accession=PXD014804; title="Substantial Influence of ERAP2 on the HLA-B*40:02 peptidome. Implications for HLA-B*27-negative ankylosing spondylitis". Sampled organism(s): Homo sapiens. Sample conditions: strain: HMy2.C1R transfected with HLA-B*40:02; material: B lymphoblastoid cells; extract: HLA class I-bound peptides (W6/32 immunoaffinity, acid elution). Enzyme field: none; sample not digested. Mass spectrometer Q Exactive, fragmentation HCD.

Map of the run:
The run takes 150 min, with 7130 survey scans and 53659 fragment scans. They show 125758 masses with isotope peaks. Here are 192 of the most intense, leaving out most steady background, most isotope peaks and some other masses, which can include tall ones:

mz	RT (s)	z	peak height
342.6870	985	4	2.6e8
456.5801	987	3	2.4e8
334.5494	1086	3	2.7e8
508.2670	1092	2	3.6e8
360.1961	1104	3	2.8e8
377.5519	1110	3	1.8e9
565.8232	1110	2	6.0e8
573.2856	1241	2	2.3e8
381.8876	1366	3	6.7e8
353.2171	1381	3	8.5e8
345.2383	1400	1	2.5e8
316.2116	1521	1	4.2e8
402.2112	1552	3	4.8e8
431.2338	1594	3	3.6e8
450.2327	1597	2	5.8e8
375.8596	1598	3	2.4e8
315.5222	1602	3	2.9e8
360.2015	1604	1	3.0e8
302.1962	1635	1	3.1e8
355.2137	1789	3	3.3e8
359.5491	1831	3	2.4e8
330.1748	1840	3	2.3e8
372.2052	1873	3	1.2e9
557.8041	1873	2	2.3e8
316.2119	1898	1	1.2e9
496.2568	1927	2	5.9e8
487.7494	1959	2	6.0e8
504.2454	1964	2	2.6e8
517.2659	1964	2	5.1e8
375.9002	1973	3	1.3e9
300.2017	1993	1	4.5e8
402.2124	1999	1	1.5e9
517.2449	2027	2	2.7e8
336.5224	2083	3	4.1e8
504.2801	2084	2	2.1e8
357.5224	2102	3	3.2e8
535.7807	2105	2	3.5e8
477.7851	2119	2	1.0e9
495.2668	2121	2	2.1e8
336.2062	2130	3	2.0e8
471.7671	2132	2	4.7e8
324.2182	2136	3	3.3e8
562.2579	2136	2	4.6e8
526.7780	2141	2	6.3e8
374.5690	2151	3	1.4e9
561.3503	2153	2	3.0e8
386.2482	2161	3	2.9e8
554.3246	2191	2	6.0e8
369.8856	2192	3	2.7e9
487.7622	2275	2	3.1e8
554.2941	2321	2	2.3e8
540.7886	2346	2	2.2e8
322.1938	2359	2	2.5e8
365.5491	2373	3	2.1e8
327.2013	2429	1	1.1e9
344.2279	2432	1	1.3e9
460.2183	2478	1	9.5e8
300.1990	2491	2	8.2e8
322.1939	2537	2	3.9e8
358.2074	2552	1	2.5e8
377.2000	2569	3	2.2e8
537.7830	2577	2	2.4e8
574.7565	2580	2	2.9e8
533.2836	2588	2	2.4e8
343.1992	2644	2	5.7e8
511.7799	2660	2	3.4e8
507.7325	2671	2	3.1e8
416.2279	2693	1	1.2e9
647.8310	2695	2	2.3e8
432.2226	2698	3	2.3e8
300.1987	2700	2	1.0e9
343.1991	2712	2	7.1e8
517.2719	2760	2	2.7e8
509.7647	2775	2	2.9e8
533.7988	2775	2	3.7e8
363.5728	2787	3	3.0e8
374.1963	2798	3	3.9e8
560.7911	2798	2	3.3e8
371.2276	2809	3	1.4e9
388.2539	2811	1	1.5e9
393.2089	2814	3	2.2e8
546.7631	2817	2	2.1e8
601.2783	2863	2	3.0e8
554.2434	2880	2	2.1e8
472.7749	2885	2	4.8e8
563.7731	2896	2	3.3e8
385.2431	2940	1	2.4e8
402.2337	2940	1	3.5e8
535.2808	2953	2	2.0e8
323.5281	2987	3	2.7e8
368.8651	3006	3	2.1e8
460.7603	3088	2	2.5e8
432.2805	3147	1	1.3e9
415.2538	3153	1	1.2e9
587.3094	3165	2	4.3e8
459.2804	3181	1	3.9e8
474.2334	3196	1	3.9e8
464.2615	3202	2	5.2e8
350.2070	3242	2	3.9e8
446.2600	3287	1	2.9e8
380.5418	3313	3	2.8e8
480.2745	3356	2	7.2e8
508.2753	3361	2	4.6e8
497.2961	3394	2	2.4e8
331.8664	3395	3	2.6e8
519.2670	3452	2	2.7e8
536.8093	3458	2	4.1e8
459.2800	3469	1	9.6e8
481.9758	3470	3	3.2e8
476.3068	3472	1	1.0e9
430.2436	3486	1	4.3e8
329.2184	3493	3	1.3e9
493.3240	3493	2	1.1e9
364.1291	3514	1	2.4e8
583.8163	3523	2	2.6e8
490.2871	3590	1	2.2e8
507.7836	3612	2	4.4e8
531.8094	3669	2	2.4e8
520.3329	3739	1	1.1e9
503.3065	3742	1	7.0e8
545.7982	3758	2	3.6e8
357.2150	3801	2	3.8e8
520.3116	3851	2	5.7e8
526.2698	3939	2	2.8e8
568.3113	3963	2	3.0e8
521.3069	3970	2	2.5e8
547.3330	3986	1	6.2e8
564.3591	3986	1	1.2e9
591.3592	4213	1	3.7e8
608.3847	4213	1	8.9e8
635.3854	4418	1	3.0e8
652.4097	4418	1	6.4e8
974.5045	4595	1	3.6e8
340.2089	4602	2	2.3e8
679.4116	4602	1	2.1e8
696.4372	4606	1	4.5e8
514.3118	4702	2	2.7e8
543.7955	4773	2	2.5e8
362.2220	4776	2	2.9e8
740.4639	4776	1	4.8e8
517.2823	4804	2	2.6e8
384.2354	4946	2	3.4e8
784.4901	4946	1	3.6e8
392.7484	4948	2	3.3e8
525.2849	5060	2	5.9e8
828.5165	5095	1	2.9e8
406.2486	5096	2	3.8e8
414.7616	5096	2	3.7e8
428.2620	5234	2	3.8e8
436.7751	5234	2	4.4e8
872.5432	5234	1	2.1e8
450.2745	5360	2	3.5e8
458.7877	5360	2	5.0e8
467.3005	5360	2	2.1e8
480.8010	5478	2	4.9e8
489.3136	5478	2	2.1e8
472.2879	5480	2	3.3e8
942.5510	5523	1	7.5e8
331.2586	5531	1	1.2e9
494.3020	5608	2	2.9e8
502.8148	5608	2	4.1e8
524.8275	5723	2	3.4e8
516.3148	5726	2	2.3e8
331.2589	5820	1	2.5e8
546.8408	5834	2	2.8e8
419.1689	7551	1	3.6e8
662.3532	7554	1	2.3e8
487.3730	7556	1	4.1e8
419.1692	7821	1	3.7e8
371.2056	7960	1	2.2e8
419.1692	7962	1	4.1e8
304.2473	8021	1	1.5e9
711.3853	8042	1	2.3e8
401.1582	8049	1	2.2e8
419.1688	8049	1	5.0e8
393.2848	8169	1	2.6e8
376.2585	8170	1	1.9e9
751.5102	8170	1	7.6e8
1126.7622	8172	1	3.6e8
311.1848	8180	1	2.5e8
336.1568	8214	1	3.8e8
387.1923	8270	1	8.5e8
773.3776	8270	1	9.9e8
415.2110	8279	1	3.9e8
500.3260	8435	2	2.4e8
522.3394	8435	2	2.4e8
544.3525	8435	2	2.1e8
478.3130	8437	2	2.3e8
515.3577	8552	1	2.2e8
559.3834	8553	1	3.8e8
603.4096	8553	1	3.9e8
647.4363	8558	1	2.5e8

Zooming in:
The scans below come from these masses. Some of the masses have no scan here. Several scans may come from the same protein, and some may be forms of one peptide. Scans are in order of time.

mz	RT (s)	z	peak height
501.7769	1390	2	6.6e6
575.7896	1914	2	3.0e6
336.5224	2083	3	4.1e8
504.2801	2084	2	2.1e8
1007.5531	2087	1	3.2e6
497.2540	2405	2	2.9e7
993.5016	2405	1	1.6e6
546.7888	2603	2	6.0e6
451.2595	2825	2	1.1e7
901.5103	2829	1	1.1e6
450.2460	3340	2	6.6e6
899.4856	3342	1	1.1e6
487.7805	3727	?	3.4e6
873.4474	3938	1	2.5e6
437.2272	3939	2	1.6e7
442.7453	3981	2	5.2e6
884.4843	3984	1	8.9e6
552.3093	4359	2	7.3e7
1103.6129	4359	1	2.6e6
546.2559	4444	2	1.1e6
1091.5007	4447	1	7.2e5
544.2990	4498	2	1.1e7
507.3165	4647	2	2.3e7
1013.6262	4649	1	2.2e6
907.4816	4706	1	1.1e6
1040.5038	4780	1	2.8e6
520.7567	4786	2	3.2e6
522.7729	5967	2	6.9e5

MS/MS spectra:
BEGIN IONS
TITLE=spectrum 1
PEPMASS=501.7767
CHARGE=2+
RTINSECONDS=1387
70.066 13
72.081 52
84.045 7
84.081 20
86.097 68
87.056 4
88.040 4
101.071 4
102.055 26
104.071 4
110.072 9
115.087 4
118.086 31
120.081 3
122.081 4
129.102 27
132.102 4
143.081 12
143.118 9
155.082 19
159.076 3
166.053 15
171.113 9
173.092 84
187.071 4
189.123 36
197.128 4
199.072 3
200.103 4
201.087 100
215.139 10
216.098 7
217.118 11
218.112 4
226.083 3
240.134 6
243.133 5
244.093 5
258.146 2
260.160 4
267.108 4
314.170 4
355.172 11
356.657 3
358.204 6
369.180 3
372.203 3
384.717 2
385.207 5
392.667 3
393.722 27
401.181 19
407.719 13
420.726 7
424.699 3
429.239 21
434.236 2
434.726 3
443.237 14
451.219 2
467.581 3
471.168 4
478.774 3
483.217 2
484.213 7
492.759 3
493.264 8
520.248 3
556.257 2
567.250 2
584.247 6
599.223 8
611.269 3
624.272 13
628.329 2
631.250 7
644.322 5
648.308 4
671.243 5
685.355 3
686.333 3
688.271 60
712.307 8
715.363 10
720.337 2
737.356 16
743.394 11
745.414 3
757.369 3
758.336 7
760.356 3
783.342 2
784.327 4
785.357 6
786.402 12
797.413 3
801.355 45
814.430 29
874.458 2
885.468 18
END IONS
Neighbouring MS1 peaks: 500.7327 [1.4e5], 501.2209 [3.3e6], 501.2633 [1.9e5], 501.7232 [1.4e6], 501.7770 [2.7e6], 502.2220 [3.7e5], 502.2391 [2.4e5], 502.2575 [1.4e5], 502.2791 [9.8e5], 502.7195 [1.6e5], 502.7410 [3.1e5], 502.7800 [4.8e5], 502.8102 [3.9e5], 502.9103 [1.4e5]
Matched peaks:
mz,ion
72.081,imm. V
189.123,y2
118.086,y1
814.430,b7
102.055,imm. E
84.081,imm. K-NH3
885.468,b8
443.237,b8++
407.719,b7++
743.394,b6
171.113,y2-H2O
493.264,precursor-NH3++
84.045,imm. E-H2O
240.134,b2-H2O
644.322,b5
260.160,y3
434.726,b8-NH3++
745.414,y7
372.203,b6++
258.146,b2
434.236,b8-H2O++
874.458,y8
Assignment: KEKEEVAAV
Posterior probability: 99%
Likely interfering peptide: AELGM(+15.99)EHQA, charge 2, m/z 501.22; its peaks: b2 201.087, y2 218.112, b3 314.170, y3 355.172, y4 484.213, y5 631.250, y6 688.271, b7 784.327, y7 801.355

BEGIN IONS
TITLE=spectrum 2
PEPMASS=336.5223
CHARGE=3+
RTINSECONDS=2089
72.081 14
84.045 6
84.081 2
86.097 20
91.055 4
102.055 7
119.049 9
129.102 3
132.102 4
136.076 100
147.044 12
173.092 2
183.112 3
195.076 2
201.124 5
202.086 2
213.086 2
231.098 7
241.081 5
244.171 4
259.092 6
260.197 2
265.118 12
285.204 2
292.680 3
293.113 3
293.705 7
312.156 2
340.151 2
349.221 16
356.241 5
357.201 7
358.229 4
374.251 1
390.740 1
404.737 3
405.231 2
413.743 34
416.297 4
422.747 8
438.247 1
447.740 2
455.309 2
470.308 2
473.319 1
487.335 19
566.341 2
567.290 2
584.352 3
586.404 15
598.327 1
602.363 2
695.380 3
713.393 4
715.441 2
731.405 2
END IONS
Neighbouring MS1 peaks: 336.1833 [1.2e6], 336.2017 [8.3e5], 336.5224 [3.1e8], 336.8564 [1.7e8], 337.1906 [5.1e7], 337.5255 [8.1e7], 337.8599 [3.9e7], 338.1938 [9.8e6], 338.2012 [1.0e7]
Matched peaks:
mz,ion
136.076,imm. Y
413.743,y7-H2O++
86.097,imm. L/I
487.335,y4
349.221,y6-H2O++
586.404,y5
72.081,imm. V
265.118,a2
422.747,y7++
102.055,imm. E
293.705,y5++
231.098,int. EE-CO
259.092,int. EE
84.045,imm. E-H2O
241.081,int. EE-H2O
356.241,int. ARK
416.297,y3
132.102,y1
358.229,y6++
244.171,y4++
293.113,b2
285.204,int. RK
470.308,y4-NH3
260.197,y2
84.081,imm. K-NH3
455.309,int. VARK
715.441,y6
Assignment: YEEVARKL
Posterior probability: 99%

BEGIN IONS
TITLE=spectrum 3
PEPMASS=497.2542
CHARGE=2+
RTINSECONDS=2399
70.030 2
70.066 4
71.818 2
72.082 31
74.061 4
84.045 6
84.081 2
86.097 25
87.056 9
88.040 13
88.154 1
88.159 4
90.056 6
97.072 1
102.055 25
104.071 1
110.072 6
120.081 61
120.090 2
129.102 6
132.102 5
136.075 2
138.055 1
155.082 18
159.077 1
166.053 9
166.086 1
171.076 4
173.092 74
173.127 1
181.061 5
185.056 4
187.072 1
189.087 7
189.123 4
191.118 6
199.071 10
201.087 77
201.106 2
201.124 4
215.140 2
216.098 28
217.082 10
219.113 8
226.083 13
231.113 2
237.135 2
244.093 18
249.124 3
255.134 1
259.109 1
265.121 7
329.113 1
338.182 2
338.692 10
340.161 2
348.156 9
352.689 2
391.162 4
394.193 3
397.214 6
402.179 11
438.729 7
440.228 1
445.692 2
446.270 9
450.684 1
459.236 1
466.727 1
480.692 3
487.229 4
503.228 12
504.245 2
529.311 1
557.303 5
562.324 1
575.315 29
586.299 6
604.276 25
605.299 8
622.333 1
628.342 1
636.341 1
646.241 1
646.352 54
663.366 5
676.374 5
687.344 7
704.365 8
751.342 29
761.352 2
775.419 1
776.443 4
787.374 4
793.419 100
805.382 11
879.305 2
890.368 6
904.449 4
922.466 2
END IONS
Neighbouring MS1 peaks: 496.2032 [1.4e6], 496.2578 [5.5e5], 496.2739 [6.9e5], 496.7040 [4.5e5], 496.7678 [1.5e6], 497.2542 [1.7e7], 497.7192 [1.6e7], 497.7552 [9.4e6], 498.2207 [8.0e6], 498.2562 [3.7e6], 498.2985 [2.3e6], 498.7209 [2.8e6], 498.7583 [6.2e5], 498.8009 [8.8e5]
Matched peaks:
mz,ion
793.419,y7
201.087,b2
173.092,a2
120.081,imm. F
646.352,y6
72.082,imm. V
575.315,y5
102.055,imm. E
805.382,b7
348.156,b3
446.270,y4
219.113,int. FA
191.118,int. FA-CO
90.056,y1
84.045,imm. E-H2O
397.214,y7++
557.303,y5-H2O
201.124,int. TV
189.123,y2
74.061,imm. T
904.449,b8
787.374,b7-H2O
394.193,b7-H2O++
922.466,y8
628.342,y6-H2O
173.127,int. TV-CO
775.419,y7-H2O
Assignment: AEFAERTVA
Posterior probability: 99%
Likely interfering peptide: NEFTTHVM(+15.99), charge 2, m/z 497.72; its peaks: y1 166.053, b2 244.093, y2 265.121, b3 391.162, y3 402.179, y4 503.228, y5 604.276, y6 751.342

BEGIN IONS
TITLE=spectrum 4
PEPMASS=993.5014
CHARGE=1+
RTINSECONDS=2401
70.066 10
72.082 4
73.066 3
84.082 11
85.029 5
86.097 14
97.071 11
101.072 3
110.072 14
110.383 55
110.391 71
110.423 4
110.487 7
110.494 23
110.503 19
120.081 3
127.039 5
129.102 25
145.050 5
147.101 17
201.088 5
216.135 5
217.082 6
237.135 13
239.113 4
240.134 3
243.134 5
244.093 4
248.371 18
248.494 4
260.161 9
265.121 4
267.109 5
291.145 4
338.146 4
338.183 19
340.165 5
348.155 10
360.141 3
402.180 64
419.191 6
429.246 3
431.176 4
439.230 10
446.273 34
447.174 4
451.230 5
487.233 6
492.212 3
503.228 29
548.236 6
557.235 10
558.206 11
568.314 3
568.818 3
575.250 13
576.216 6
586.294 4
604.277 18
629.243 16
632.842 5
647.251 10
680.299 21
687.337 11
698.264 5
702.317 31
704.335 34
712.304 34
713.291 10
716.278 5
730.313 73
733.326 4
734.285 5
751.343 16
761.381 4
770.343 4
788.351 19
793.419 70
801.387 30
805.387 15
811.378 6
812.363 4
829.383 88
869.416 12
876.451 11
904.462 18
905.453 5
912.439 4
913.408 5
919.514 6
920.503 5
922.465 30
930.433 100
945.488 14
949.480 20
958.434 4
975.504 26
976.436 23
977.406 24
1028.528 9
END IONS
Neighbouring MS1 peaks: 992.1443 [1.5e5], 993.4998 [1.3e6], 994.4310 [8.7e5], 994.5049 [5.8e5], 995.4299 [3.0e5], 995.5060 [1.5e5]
The same neutral mass as scan 3, at another charge and at about the same time. The peaks in common include scan 3's b2, b3, b7, b8, y4, y7 and y8.
Matched peaks:
mz,ion
793.419,y7
446.273,y4
704.335,b6
922.465,y8
788.351,b7-NH3
904.462,b8
805.387,b7
348.155,b3
419.191,b4
548.236,b5
201.088,b2
72.082,imm. V
429.246,y4-NH3
120.081,imm. F
Assignment: AEFAERTVA
Posterior probability: 99%
Likely interfering peptide: NEFTTHVM(+15.99), charge 1, m/z 994.43; its peaks: b2 244.093, y2 265.121, y3 402.180, b4 492.212, y4 503.228, y5 604.277, b6 730.313, y6 751.343, b7 829.383

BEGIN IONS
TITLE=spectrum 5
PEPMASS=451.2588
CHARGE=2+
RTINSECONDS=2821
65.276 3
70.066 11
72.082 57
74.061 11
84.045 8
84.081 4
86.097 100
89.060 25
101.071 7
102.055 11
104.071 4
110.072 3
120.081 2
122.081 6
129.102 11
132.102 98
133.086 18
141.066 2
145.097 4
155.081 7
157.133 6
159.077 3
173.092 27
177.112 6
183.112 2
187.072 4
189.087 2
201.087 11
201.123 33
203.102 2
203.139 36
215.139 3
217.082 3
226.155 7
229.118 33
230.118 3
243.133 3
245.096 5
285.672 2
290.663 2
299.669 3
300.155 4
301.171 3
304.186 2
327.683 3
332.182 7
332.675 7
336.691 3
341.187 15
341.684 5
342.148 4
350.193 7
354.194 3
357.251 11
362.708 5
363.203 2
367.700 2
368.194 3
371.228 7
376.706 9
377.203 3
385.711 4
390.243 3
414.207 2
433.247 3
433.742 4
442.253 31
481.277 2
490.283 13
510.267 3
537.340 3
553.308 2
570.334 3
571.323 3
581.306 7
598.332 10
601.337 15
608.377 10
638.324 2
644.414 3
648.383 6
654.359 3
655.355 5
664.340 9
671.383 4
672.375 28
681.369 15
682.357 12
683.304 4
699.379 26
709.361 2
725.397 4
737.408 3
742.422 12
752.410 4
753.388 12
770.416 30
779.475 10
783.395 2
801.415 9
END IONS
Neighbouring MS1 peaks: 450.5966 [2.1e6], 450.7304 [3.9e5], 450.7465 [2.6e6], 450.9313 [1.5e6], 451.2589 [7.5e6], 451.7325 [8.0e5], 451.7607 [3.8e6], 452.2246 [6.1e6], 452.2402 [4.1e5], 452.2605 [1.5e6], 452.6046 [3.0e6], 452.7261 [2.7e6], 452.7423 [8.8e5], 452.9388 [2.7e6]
Matched peaks:
mz,ion
86.097,imm. L/I
132.102,y1
203.139,y2
442.253,precursor-H2O++
770.416,b7
173.092,int. AT
699.379,b6
681.369,b6-H2O
341.187,b6-H2O++
742.422,a7
753.388,b7-NH3
682.357,b6-NH3
102.055,imm. E
74.061,imm. T
598.332,b5
376.706,b7-H2O++
84.045,imm. E-H2O
350.193,b6++
101.071,a1
155.081,int. AT-H2O
581.306,b5-NH3
341.684,b6-NH3++
671.383,a6
385.711,b7++
752.410,b7-H2O
145.097,int. AT-CO
570.334,a5
644.414,y6
510.267,b4-NH3
299.669,b5++
414.207,b3
304.186,y3
290.663,b5-H2O++
Assignment: QERLATAL
Posterior probability: 99%
Likely interfering peptide: VEAPM(+15.99)PKL, charge 2, m/z 450.75; its peaks: b2 229.118, b3 300.155, y3 357.251, y5 601.337, y6 672.375, y7 801.415

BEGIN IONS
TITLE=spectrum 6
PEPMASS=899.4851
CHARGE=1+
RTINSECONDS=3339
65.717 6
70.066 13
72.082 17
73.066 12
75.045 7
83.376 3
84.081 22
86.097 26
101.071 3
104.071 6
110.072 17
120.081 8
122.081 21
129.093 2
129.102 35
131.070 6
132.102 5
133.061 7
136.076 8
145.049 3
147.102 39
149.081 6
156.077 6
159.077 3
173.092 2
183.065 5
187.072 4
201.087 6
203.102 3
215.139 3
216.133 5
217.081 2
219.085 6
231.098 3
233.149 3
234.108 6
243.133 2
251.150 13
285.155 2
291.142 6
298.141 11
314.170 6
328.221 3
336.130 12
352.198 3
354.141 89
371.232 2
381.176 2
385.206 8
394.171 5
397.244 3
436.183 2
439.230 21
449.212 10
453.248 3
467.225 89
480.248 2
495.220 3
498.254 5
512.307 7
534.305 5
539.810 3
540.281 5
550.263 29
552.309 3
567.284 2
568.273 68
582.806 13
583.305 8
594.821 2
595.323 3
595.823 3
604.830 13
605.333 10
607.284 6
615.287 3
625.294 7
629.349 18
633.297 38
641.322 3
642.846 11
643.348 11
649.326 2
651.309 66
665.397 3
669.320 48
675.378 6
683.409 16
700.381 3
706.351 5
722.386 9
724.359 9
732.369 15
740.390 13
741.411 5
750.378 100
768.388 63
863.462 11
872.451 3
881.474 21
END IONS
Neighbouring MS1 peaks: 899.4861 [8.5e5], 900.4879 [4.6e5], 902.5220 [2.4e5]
Matched peaks:
mz,ion
750.378,b7-H2O
354.141,b3
467.225,b4
568.273,b5
651.309,b6-H2O
768.388,b7
669.320,b6
550.263,b5-H2O
86.097,imm. L/I
439.230,a4
881.474,precursor-H2O
110.072,imm. H
72.082,imm. V
683.409,y6
251.150,int. HL
740.390,a7
449.212,b4-H2O
132.102,y1
540.281,a5
203.102,int. TT
665.397,y6-H2O
641.322,a6
453.248,int. HLTT
215.139,int. LT
352.198,int. HLT
217.081,b2
Assignment: TDHLTTVL
Posterior probability: 99%

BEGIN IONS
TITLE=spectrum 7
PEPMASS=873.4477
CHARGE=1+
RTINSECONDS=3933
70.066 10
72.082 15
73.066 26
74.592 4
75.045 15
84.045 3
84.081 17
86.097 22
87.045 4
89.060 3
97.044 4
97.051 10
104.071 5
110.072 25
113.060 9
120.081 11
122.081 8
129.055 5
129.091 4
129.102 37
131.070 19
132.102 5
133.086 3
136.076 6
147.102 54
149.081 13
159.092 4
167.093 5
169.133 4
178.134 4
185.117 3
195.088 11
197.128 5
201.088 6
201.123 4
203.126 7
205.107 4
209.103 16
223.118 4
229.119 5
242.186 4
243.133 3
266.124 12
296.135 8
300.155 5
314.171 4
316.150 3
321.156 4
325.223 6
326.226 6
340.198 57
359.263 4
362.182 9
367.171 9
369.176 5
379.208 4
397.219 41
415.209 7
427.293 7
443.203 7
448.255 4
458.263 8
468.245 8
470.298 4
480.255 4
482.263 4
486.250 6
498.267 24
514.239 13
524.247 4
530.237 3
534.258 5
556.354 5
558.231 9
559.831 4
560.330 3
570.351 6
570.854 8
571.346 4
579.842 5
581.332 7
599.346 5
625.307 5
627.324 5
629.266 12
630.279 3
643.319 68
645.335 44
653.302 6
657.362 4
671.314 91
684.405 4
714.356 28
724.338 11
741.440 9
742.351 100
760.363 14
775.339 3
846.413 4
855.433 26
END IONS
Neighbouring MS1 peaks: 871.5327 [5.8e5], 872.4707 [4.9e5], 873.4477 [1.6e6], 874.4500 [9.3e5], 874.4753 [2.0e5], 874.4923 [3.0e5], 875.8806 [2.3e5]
Matched peaks:
mz,ion
742.351,b7
671.314,b6
643.319,a6
340.198,y3
645.335,y6
397.219,y4
714.356,a7
855.433,precursor-H2O
110.072,imm. H
498.267,y5
86.097,imm. L/I
209.103,int. HA
760.363,y7
266.124,int. GHA
195.088,int. GH
724.338,b7-H2O
120.081,imm. F
367.171,int. TGHA
296.135,int. TGH
443.203,int. FTGH
653.302,b6-H2O
627.324,y6-H2O
229.119,b2
167.093,int. GH-CO
534.258,b5
132.102,y1
379.208,y4-H2O
201.123,a2
480.255,y5-H2O
Assignment: IDFTGHAL
Posterior probability: 99%

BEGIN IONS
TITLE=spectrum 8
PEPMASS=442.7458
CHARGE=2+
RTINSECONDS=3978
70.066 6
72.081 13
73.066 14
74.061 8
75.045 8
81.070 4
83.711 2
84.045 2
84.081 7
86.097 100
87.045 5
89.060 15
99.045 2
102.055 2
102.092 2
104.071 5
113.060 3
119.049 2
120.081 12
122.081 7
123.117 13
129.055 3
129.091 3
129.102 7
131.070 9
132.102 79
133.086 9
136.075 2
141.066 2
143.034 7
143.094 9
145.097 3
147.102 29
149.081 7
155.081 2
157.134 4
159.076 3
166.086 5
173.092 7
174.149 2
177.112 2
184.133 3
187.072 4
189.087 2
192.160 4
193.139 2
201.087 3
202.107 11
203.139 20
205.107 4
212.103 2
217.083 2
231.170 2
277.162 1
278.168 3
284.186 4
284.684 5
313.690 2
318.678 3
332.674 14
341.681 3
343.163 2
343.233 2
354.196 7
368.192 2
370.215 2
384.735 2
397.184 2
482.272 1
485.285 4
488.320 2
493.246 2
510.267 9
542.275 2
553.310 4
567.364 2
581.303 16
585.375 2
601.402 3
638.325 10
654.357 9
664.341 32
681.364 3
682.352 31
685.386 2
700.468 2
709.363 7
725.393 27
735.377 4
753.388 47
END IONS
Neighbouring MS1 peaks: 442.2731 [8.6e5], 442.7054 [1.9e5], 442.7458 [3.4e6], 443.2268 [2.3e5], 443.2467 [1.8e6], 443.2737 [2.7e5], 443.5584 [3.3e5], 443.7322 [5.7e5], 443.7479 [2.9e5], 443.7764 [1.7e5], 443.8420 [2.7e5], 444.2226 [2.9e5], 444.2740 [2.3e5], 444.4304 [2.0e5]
Against scan 5, the neutral mass is about 17.03 Da lighter. The peaks in common include scan 5's y1 and y2. Moved by the same mass, divided by the ion's charge: that scan's b3 to 397.184, b5 to 581.303, b6 to 682.352, b6++ to 341.681, b7 to 753.388.
Matched peaks:
mz,ion
86.097,imm. L/I
132.102,y1
753.388,b7
664.341,b6-H2O
682.352,b6
725.393,a7
203.139,y2
581.303,b5
332.674,b6-H2O++
510.267,b4
654.357,a6
74.061,imm. T
173.092,int. AT
735.377,b7-H2O
553.310,a5
145.097,int. AT-CO
341.681,b6++
155.081,int. AT-H2O
84.045,a1
102.055,imm. E
397.184,b3
493.246,b4-NH3
368.192,b7-H2O++
482.272,a4
Assignment: (-17.03)-QERLATAL
Posterior probability: 99%

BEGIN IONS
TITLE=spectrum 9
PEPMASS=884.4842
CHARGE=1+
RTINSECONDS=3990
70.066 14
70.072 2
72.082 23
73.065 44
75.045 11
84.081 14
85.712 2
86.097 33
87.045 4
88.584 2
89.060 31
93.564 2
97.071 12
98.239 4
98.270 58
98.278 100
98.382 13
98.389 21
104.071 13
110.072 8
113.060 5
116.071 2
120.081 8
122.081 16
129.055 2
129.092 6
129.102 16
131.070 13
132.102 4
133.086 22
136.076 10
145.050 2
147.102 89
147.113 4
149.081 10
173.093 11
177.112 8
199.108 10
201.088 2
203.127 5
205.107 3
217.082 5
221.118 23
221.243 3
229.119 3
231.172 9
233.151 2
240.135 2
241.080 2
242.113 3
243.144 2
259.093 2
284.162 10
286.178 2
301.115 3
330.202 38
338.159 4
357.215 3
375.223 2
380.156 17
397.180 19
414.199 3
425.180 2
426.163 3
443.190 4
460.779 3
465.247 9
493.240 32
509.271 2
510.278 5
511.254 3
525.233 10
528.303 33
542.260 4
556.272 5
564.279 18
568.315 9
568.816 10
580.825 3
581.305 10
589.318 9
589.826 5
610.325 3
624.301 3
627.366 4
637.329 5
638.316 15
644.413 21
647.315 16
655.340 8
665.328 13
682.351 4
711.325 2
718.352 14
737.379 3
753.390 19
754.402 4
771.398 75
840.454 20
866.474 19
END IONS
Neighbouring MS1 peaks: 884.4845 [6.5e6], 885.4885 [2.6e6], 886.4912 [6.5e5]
Same neutral mass as scan 8, at another charge and at about the same time. The peaks in common include scan 8's b3, b5, b6, b7 and y1.
Matched peaks:
mz,ion
86.097,imm. L/I
493.240,b4-NH3
644.413,y6
753.390,b7
866.474,precursor-H2O
397.180,b3
564.279,b5-NH3
665.328,b6-NH3
581.305,b5
682.351,b6
132.102,y1
357.215,y4-H2O
286.178,y3-H2O
375.223,y4
241.080,b2
Assignment: (-17.03)-QERLATAL
Posterior probability: 99%

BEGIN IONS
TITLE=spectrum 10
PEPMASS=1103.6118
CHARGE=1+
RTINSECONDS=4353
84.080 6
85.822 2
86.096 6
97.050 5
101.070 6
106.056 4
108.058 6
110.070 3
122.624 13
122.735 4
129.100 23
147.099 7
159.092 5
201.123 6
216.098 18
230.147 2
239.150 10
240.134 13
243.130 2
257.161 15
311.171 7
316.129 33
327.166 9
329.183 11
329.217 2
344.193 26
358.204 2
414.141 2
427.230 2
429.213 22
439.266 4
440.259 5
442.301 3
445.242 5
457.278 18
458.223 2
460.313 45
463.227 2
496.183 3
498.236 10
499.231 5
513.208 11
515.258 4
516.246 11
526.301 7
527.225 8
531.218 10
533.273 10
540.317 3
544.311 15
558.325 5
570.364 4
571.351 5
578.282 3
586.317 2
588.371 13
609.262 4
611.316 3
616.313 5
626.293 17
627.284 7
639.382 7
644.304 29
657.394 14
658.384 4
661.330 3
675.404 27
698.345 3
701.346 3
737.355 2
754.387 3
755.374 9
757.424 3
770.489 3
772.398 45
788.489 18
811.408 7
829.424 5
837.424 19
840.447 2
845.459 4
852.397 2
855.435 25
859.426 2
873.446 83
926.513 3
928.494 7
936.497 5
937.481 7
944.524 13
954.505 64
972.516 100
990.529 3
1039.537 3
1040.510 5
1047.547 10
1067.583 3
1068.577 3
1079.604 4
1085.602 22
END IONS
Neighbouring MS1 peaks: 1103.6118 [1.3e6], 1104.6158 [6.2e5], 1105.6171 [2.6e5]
Matched peaks:
mz,ion
972.516,b8
873.446,b7
954.505,b8-H2O
772.398,b6
460.313,y4
316.129,b2
644.304,b5
675.404,y6
344.193,int. SQK
855.435,b7-H2O
429.213,b3
1085.602,precursor-H2O
216.098,int. SQ
457.278,int. ISQK
788.489,y7
626.293,b5-H2O
257.161,int. QK
657.394,y6-H2O
588.371,y5
944.524,a8
329.183,int. ISQ
516.246,b4
498.236,b4-H2O
755.374,b6-NH3
311.171,int. ISQ-H2O
627.284,b5-NH3
84.080,imm. K-NH3
86.096,imm. L/I
101.070,imm. Q
201.123,int. IS
445.242,int. SQKT
616.313,a5
571.351,y5-NH3
159.092,imm. W
570.364,y5-H2O
754.387,b6-H2O
442.301,y4-H2O
458.223,int. EISQ
329.217,int. KTV
Assignment: WEISQKTVL
Posterior probability: 98%

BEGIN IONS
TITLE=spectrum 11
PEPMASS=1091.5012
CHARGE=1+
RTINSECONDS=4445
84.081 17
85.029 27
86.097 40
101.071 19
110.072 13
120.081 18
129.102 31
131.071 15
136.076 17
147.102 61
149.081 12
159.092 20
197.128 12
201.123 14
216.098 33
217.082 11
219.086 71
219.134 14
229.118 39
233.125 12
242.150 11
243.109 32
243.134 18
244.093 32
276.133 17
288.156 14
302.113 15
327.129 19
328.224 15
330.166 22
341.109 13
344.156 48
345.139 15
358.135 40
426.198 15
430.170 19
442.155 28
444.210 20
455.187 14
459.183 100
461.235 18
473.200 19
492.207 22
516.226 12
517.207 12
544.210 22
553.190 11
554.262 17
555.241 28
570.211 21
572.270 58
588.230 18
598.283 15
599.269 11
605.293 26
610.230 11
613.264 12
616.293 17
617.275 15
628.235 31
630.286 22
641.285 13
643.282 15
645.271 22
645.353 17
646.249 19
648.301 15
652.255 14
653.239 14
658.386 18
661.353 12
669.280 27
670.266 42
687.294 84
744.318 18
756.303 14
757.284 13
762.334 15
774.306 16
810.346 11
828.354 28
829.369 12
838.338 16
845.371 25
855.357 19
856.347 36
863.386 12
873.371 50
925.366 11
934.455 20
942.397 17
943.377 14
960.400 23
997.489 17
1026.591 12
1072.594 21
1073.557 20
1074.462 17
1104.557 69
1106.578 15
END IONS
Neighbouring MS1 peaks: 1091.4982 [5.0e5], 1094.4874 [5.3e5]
Matched peaks:
mz,ion
459.183,int. TNQD
687.294,b6
572.270,b5
873.371,b7
344.156,int. TNQ
670.266,b6-NH3
358.135,int. NQD
86.097,imm. L/I
229.118,b2
856.347,b7-NH3
555.241,b5-NH3
669.280,b6-H2O
845.371,y7-H2O
960.400,b8
630.286,y5-H2O
330.166,b3
159.092,imm. W
444.210,b4
473.200,int. ETNQ
855.357,b7-H2O
430.170,int. QDW
101.071,imm. Q
327.129,int. ETN-H2O
744.318,y6-H2O
942.397,b8-H2O
1074.462,precursor-NH3
554.262,b5-H2O
426.198,b4-H2O
762.334,y6
648.301,y5
345.139,int. ETN
219.134,y2
943.377,b8-NH3
201.123,a2
863.386,y7
517.207,int. QDWS
Assignment: VETNQDWSL
Posterior probability: 99%

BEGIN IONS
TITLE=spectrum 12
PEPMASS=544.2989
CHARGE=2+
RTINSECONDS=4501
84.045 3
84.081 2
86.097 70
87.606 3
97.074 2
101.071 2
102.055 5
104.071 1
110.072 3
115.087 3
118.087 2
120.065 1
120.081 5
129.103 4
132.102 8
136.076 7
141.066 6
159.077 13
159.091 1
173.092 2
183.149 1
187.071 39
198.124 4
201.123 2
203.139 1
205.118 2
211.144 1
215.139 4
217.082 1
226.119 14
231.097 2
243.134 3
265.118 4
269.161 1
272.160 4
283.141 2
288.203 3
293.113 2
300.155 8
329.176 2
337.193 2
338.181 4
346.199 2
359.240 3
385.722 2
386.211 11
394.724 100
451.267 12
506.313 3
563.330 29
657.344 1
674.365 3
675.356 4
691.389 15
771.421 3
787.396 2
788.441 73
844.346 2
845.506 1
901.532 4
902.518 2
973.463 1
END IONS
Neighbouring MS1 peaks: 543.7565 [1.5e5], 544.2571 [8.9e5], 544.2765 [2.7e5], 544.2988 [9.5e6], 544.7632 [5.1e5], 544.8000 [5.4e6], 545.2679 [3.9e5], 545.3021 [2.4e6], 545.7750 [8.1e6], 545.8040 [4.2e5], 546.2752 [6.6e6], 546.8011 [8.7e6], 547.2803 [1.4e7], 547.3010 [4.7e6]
Matched peaks:
mz,ion
394.724,y7++
788.441,y7
86.097,imm. L/I
187.071,b2
563.330,y5
691.389,y6
226.119,int. PQ
159.077,a2
451.267,y8++
386.211,y7-NH3++
132.102,y1
300.155,b3
120.081,imm. F
102.055,imm. E
901.532,y8
272.160,a3
198.124,int. PQ-CO
215.139,int. EL-CO
243.134,int. EL
84.045,imm. E-H2O
674.365,y6-NH3
359.240,y3
288.203,y2
771.421,y7-NH3
506.313,y4
101.071,imm. Q
283.141,int. PQG
346.199,y6++
211.144,int. LP
657.344,int. PQGFAR
183.149,int. LP-CO
Assignment: GELPQGFARL
Posterior probability: 99%

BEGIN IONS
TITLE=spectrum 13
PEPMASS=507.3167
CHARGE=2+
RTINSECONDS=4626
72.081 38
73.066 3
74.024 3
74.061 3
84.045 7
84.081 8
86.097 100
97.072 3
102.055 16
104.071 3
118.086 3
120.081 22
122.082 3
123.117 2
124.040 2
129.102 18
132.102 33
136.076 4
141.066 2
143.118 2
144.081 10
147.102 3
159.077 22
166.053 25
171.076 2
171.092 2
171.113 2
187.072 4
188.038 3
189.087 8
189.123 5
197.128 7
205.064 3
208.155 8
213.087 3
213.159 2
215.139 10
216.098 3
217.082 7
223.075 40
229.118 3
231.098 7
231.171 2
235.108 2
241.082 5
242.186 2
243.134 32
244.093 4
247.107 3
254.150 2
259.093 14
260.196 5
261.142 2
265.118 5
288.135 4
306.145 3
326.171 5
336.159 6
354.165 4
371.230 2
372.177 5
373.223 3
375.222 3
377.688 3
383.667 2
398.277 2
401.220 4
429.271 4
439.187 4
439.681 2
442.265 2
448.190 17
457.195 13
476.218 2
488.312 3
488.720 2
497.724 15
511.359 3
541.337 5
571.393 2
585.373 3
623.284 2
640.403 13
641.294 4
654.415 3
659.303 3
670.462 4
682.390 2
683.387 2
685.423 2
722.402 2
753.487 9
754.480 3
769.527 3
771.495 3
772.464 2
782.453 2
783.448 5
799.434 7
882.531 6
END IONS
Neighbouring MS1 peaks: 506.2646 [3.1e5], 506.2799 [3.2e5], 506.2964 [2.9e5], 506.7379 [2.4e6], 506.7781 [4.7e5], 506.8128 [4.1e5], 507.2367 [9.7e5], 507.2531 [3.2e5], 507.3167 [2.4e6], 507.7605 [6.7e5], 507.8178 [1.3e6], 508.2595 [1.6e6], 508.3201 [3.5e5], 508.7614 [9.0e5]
Matched peaks:
mz,ion
86.097,imm. L/I
72.081,imm. V
132.102,y1
243.134,b2
102.055,imm. E
640.403,b6
215.139,a2
753.487,b7
84.081,imm. K-NH3
84.045,imm. E-H2O
882.531,b8
541.337,b5
771.495,y7
371.230,b3
442.265,b4
261.142,y2
398.277,int. KAVV
Assignment: LEKAVVLEL
Posterior probability: 99%

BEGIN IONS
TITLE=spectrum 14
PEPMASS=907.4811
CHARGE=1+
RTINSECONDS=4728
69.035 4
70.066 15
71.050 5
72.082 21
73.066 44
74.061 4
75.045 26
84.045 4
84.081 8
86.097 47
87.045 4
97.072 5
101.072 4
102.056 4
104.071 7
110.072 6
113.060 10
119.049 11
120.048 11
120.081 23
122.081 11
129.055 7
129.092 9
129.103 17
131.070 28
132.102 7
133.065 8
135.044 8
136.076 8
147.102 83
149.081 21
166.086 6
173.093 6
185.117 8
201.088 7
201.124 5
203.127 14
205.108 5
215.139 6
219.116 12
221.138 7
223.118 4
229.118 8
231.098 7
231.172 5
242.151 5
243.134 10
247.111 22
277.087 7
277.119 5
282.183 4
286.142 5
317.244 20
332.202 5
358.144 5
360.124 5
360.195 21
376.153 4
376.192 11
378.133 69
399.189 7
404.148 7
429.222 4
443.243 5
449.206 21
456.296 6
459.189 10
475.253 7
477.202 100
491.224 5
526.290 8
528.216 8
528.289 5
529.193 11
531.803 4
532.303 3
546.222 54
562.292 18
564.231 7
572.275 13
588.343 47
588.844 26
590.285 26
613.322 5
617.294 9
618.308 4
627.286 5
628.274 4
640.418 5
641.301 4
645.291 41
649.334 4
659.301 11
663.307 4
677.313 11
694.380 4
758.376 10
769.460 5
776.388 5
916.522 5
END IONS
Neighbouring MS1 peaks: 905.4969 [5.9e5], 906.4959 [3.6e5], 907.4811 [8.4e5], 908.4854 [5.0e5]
Matched peaks:
mz,ion
477.202,b4
378.133,b3
86.097,imm. L/I
590.285,b5
72.082,imm. V
449.206,a4
360.195,int. M(+15.99)VI
562.292,a5
572.275,b5-H2O
677.313,b6
659.301,b6-H2O
758.376,b7-H2O
459.189,b4-H2O
526.290,b5-CH4SO
231.098,b2
132.102,y1
613.322,b6-CH4SO
358.144,int. EM(+15.99)V-H2O
231.172,y2
776.388,b7
376.153,int. EM(+15.99)V
102.056,imm. E
84.045,imm. E-H2O
74.061,a1
Assignment: TEM(+15.99)VISVL
Posterior probability: 99%

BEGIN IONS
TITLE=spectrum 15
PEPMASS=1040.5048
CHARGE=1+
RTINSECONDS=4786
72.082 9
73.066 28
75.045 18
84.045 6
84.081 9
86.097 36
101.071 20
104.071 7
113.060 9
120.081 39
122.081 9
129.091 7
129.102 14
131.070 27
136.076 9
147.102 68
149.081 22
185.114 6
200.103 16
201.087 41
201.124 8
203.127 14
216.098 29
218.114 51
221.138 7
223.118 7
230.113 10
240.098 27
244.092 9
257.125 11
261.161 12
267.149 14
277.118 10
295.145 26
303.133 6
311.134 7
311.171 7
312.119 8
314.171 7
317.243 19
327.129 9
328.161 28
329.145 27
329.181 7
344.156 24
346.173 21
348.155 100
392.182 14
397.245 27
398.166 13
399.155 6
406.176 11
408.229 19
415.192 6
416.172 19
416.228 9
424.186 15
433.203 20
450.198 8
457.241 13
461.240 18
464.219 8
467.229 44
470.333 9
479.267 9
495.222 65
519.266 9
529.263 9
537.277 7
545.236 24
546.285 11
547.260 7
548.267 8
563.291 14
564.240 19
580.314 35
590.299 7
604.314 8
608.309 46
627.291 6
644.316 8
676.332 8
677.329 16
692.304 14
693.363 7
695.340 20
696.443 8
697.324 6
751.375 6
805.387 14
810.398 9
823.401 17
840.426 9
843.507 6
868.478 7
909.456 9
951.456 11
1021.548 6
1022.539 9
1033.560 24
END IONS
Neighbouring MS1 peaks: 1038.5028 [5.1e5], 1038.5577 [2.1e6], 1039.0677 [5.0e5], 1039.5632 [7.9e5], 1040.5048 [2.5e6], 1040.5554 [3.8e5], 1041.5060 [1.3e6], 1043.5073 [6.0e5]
Matched peaks:
mz,ion
348.155,b3
495.222,b4
218.114,y2
608.309,b5
467.229,a4
201.087,b2
120.081,imm. F
86.097,imm. L/I
580.314,a5
328.161,y3-H2O
344.156,int. SQQ
346.173,y3
101.071,imm. Q
695.340,b6
433.203,y4
408.229,int. FFL
823.401,b7
200.103,y2-H2O
677.329,b6-H2O
424.186,int. EFF
805.387,b7-H2O
457.241,int. LSQQ
546.285,y5
951.456,b8
406.176,int. EFF-H2O
529.263,y5-NH3
840.426,y7
676.332,y6-NH3
329.181,int. LSQ
693.363,y6
590.299,b5-H2O
311.171,int. LSQ-H2O
415.192,y4-H2O
84.045,imm. E-H2O
Assignment: AEFFLSQQA
Posterior probability: 99%

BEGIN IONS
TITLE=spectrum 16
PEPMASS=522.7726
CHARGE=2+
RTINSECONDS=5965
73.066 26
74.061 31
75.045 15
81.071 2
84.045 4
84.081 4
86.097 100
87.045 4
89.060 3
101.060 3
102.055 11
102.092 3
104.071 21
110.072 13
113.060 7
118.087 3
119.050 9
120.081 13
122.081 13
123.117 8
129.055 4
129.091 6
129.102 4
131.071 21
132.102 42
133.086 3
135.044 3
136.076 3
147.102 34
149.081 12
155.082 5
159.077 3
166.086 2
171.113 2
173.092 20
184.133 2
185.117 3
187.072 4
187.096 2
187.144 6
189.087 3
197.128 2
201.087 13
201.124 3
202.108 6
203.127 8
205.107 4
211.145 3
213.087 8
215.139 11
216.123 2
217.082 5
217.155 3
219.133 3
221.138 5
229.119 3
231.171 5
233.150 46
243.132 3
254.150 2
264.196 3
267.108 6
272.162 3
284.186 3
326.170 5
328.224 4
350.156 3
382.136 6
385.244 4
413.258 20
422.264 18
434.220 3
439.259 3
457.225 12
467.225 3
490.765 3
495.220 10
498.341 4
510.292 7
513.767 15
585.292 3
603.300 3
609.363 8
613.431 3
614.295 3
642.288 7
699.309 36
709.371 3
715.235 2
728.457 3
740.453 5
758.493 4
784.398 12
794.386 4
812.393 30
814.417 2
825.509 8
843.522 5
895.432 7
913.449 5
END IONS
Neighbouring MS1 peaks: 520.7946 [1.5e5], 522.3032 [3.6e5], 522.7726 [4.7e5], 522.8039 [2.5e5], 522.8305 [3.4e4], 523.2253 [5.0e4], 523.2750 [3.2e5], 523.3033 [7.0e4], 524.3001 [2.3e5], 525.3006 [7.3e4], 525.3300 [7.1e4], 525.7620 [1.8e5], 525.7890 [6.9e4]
Matched peaks:
mz,ion
86.097,imm. L/I
233.150,y2
132.102,y1
699.309,b6
74.061,imm. T
812.393,b7
513.767,precursor-H2O++
110.072,imm. H
120.081,imm. F
784.398,a7
457.225,b8++
215.139,y2-H2O
102.055,imm. E
495.220,b4
895.432,b8-H2O
642.288,b5
382.136,b3
267.108,b2
913.449,b8
84.045,imm. E-H2O
328.224,y3-H2O
794.386,b7-H2O
385.244,y4-H2O
201.124,int. DI-CO
229.119,int. DI
272.162,int. GLT
350.156,b6++
614.295,a5
467.225,a4
254.150,int. GLT-H2O
171.113,int. GL
Assignment: HEDIFGLTL
Posterior probability: 99%

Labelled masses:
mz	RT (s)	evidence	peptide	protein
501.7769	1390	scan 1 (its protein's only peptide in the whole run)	KEKEEVAAV	SPA17 (rests on one peptide)
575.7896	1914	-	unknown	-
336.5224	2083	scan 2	YEEVARKL	TPM4 (or a close relative)
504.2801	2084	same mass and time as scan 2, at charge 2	YEEVARKL	TPM4 (or a close relative)
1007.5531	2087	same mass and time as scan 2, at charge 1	YEEVARKL	TPM4 (or a close relative)
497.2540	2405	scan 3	AEFAERTVA	TPM4
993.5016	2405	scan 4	AEFAERTVA	TPM4
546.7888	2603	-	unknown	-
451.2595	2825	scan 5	QERLATAL	TPM4 (or a close relative)
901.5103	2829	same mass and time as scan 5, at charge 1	QERLATAL	TPM4 (or a close relative)
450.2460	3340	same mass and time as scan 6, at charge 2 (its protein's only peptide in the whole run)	TDHLTTVL	C8orf76 (or a close relative) (rests on one peptide)
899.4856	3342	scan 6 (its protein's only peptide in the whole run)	TDHLTTVL	C8orf76 (or a close relative) (rests on one peptide)
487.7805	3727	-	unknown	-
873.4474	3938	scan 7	IDFTGHAL	GDI2 (or a close relative)
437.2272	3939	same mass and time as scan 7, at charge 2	IDFTGHAL	GDI2 (or a close relative)
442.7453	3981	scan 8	(-17.03)-QERLATAL	TPM4 (or a close relative)
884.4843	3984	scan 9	(-17.03)-QERLATAL	TPM4 (or a close relative)
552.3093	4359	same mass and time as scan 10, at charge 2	WEISQKTVL	RRM1
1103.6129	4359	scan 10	WEISQKTVL	RRM1
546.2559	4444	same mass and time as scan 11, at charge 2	VETNQDWSL	RRM1
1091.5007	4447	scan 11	VETNQDWSL	RRM1
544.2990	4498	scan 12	GELPQGFARL	GDI2 (or a close relative)
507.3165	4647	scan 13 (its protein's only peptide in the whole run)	LEKAVVLEL	BHLHE40 (or a close relative) (rests on one peptide)
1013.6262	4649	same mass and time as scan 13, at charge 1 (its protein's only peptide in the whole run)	LEKAVVLEL	BHLHE40 (or a close relative) (rests on one peptide)
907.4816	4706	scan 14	TEM(+15.99)VISVL	ANAPC5
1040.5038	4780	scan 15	AEFFLSQQA	ANAPC5
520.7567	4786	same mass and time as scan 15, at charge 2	AEFFLSQQA	ANAPC5
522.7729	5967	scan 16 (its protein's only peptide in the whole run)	HEDIFGLTL	NOS3 (rests on one peptide)

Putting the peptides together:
- Scans 2, 3, 4, 5, 8 and 9: 3 peptides of Tropomyosin alpha-4 chain (TPM4, P67936). These scans cover residues 67-74, 126-133 and 203-211 of its 248 residues. 2 of the peptides could also come from a close relative.
- Scans 7 and 12: 2 peptides of Rab GDP dissociation inhibitor beta (GDI2, P50395). These scans cover residues 182-189 and 232-241 of its 445 residues. Each could also come from a close relative.
- Scans 10 and 11: 2 peptides of Ribonucleoside-diphosphate reductase large subunit (RRM1, P23921). These scans cover residues 342-350 and 684-692 of its 792 residues.
- Scans 14 and 15: 2 peptides of Anaphase-promoting complex subunit 5 (ANAPC5, Q9UJX4). These scans cover residues 212-220 and 577-584 of its 755 residues.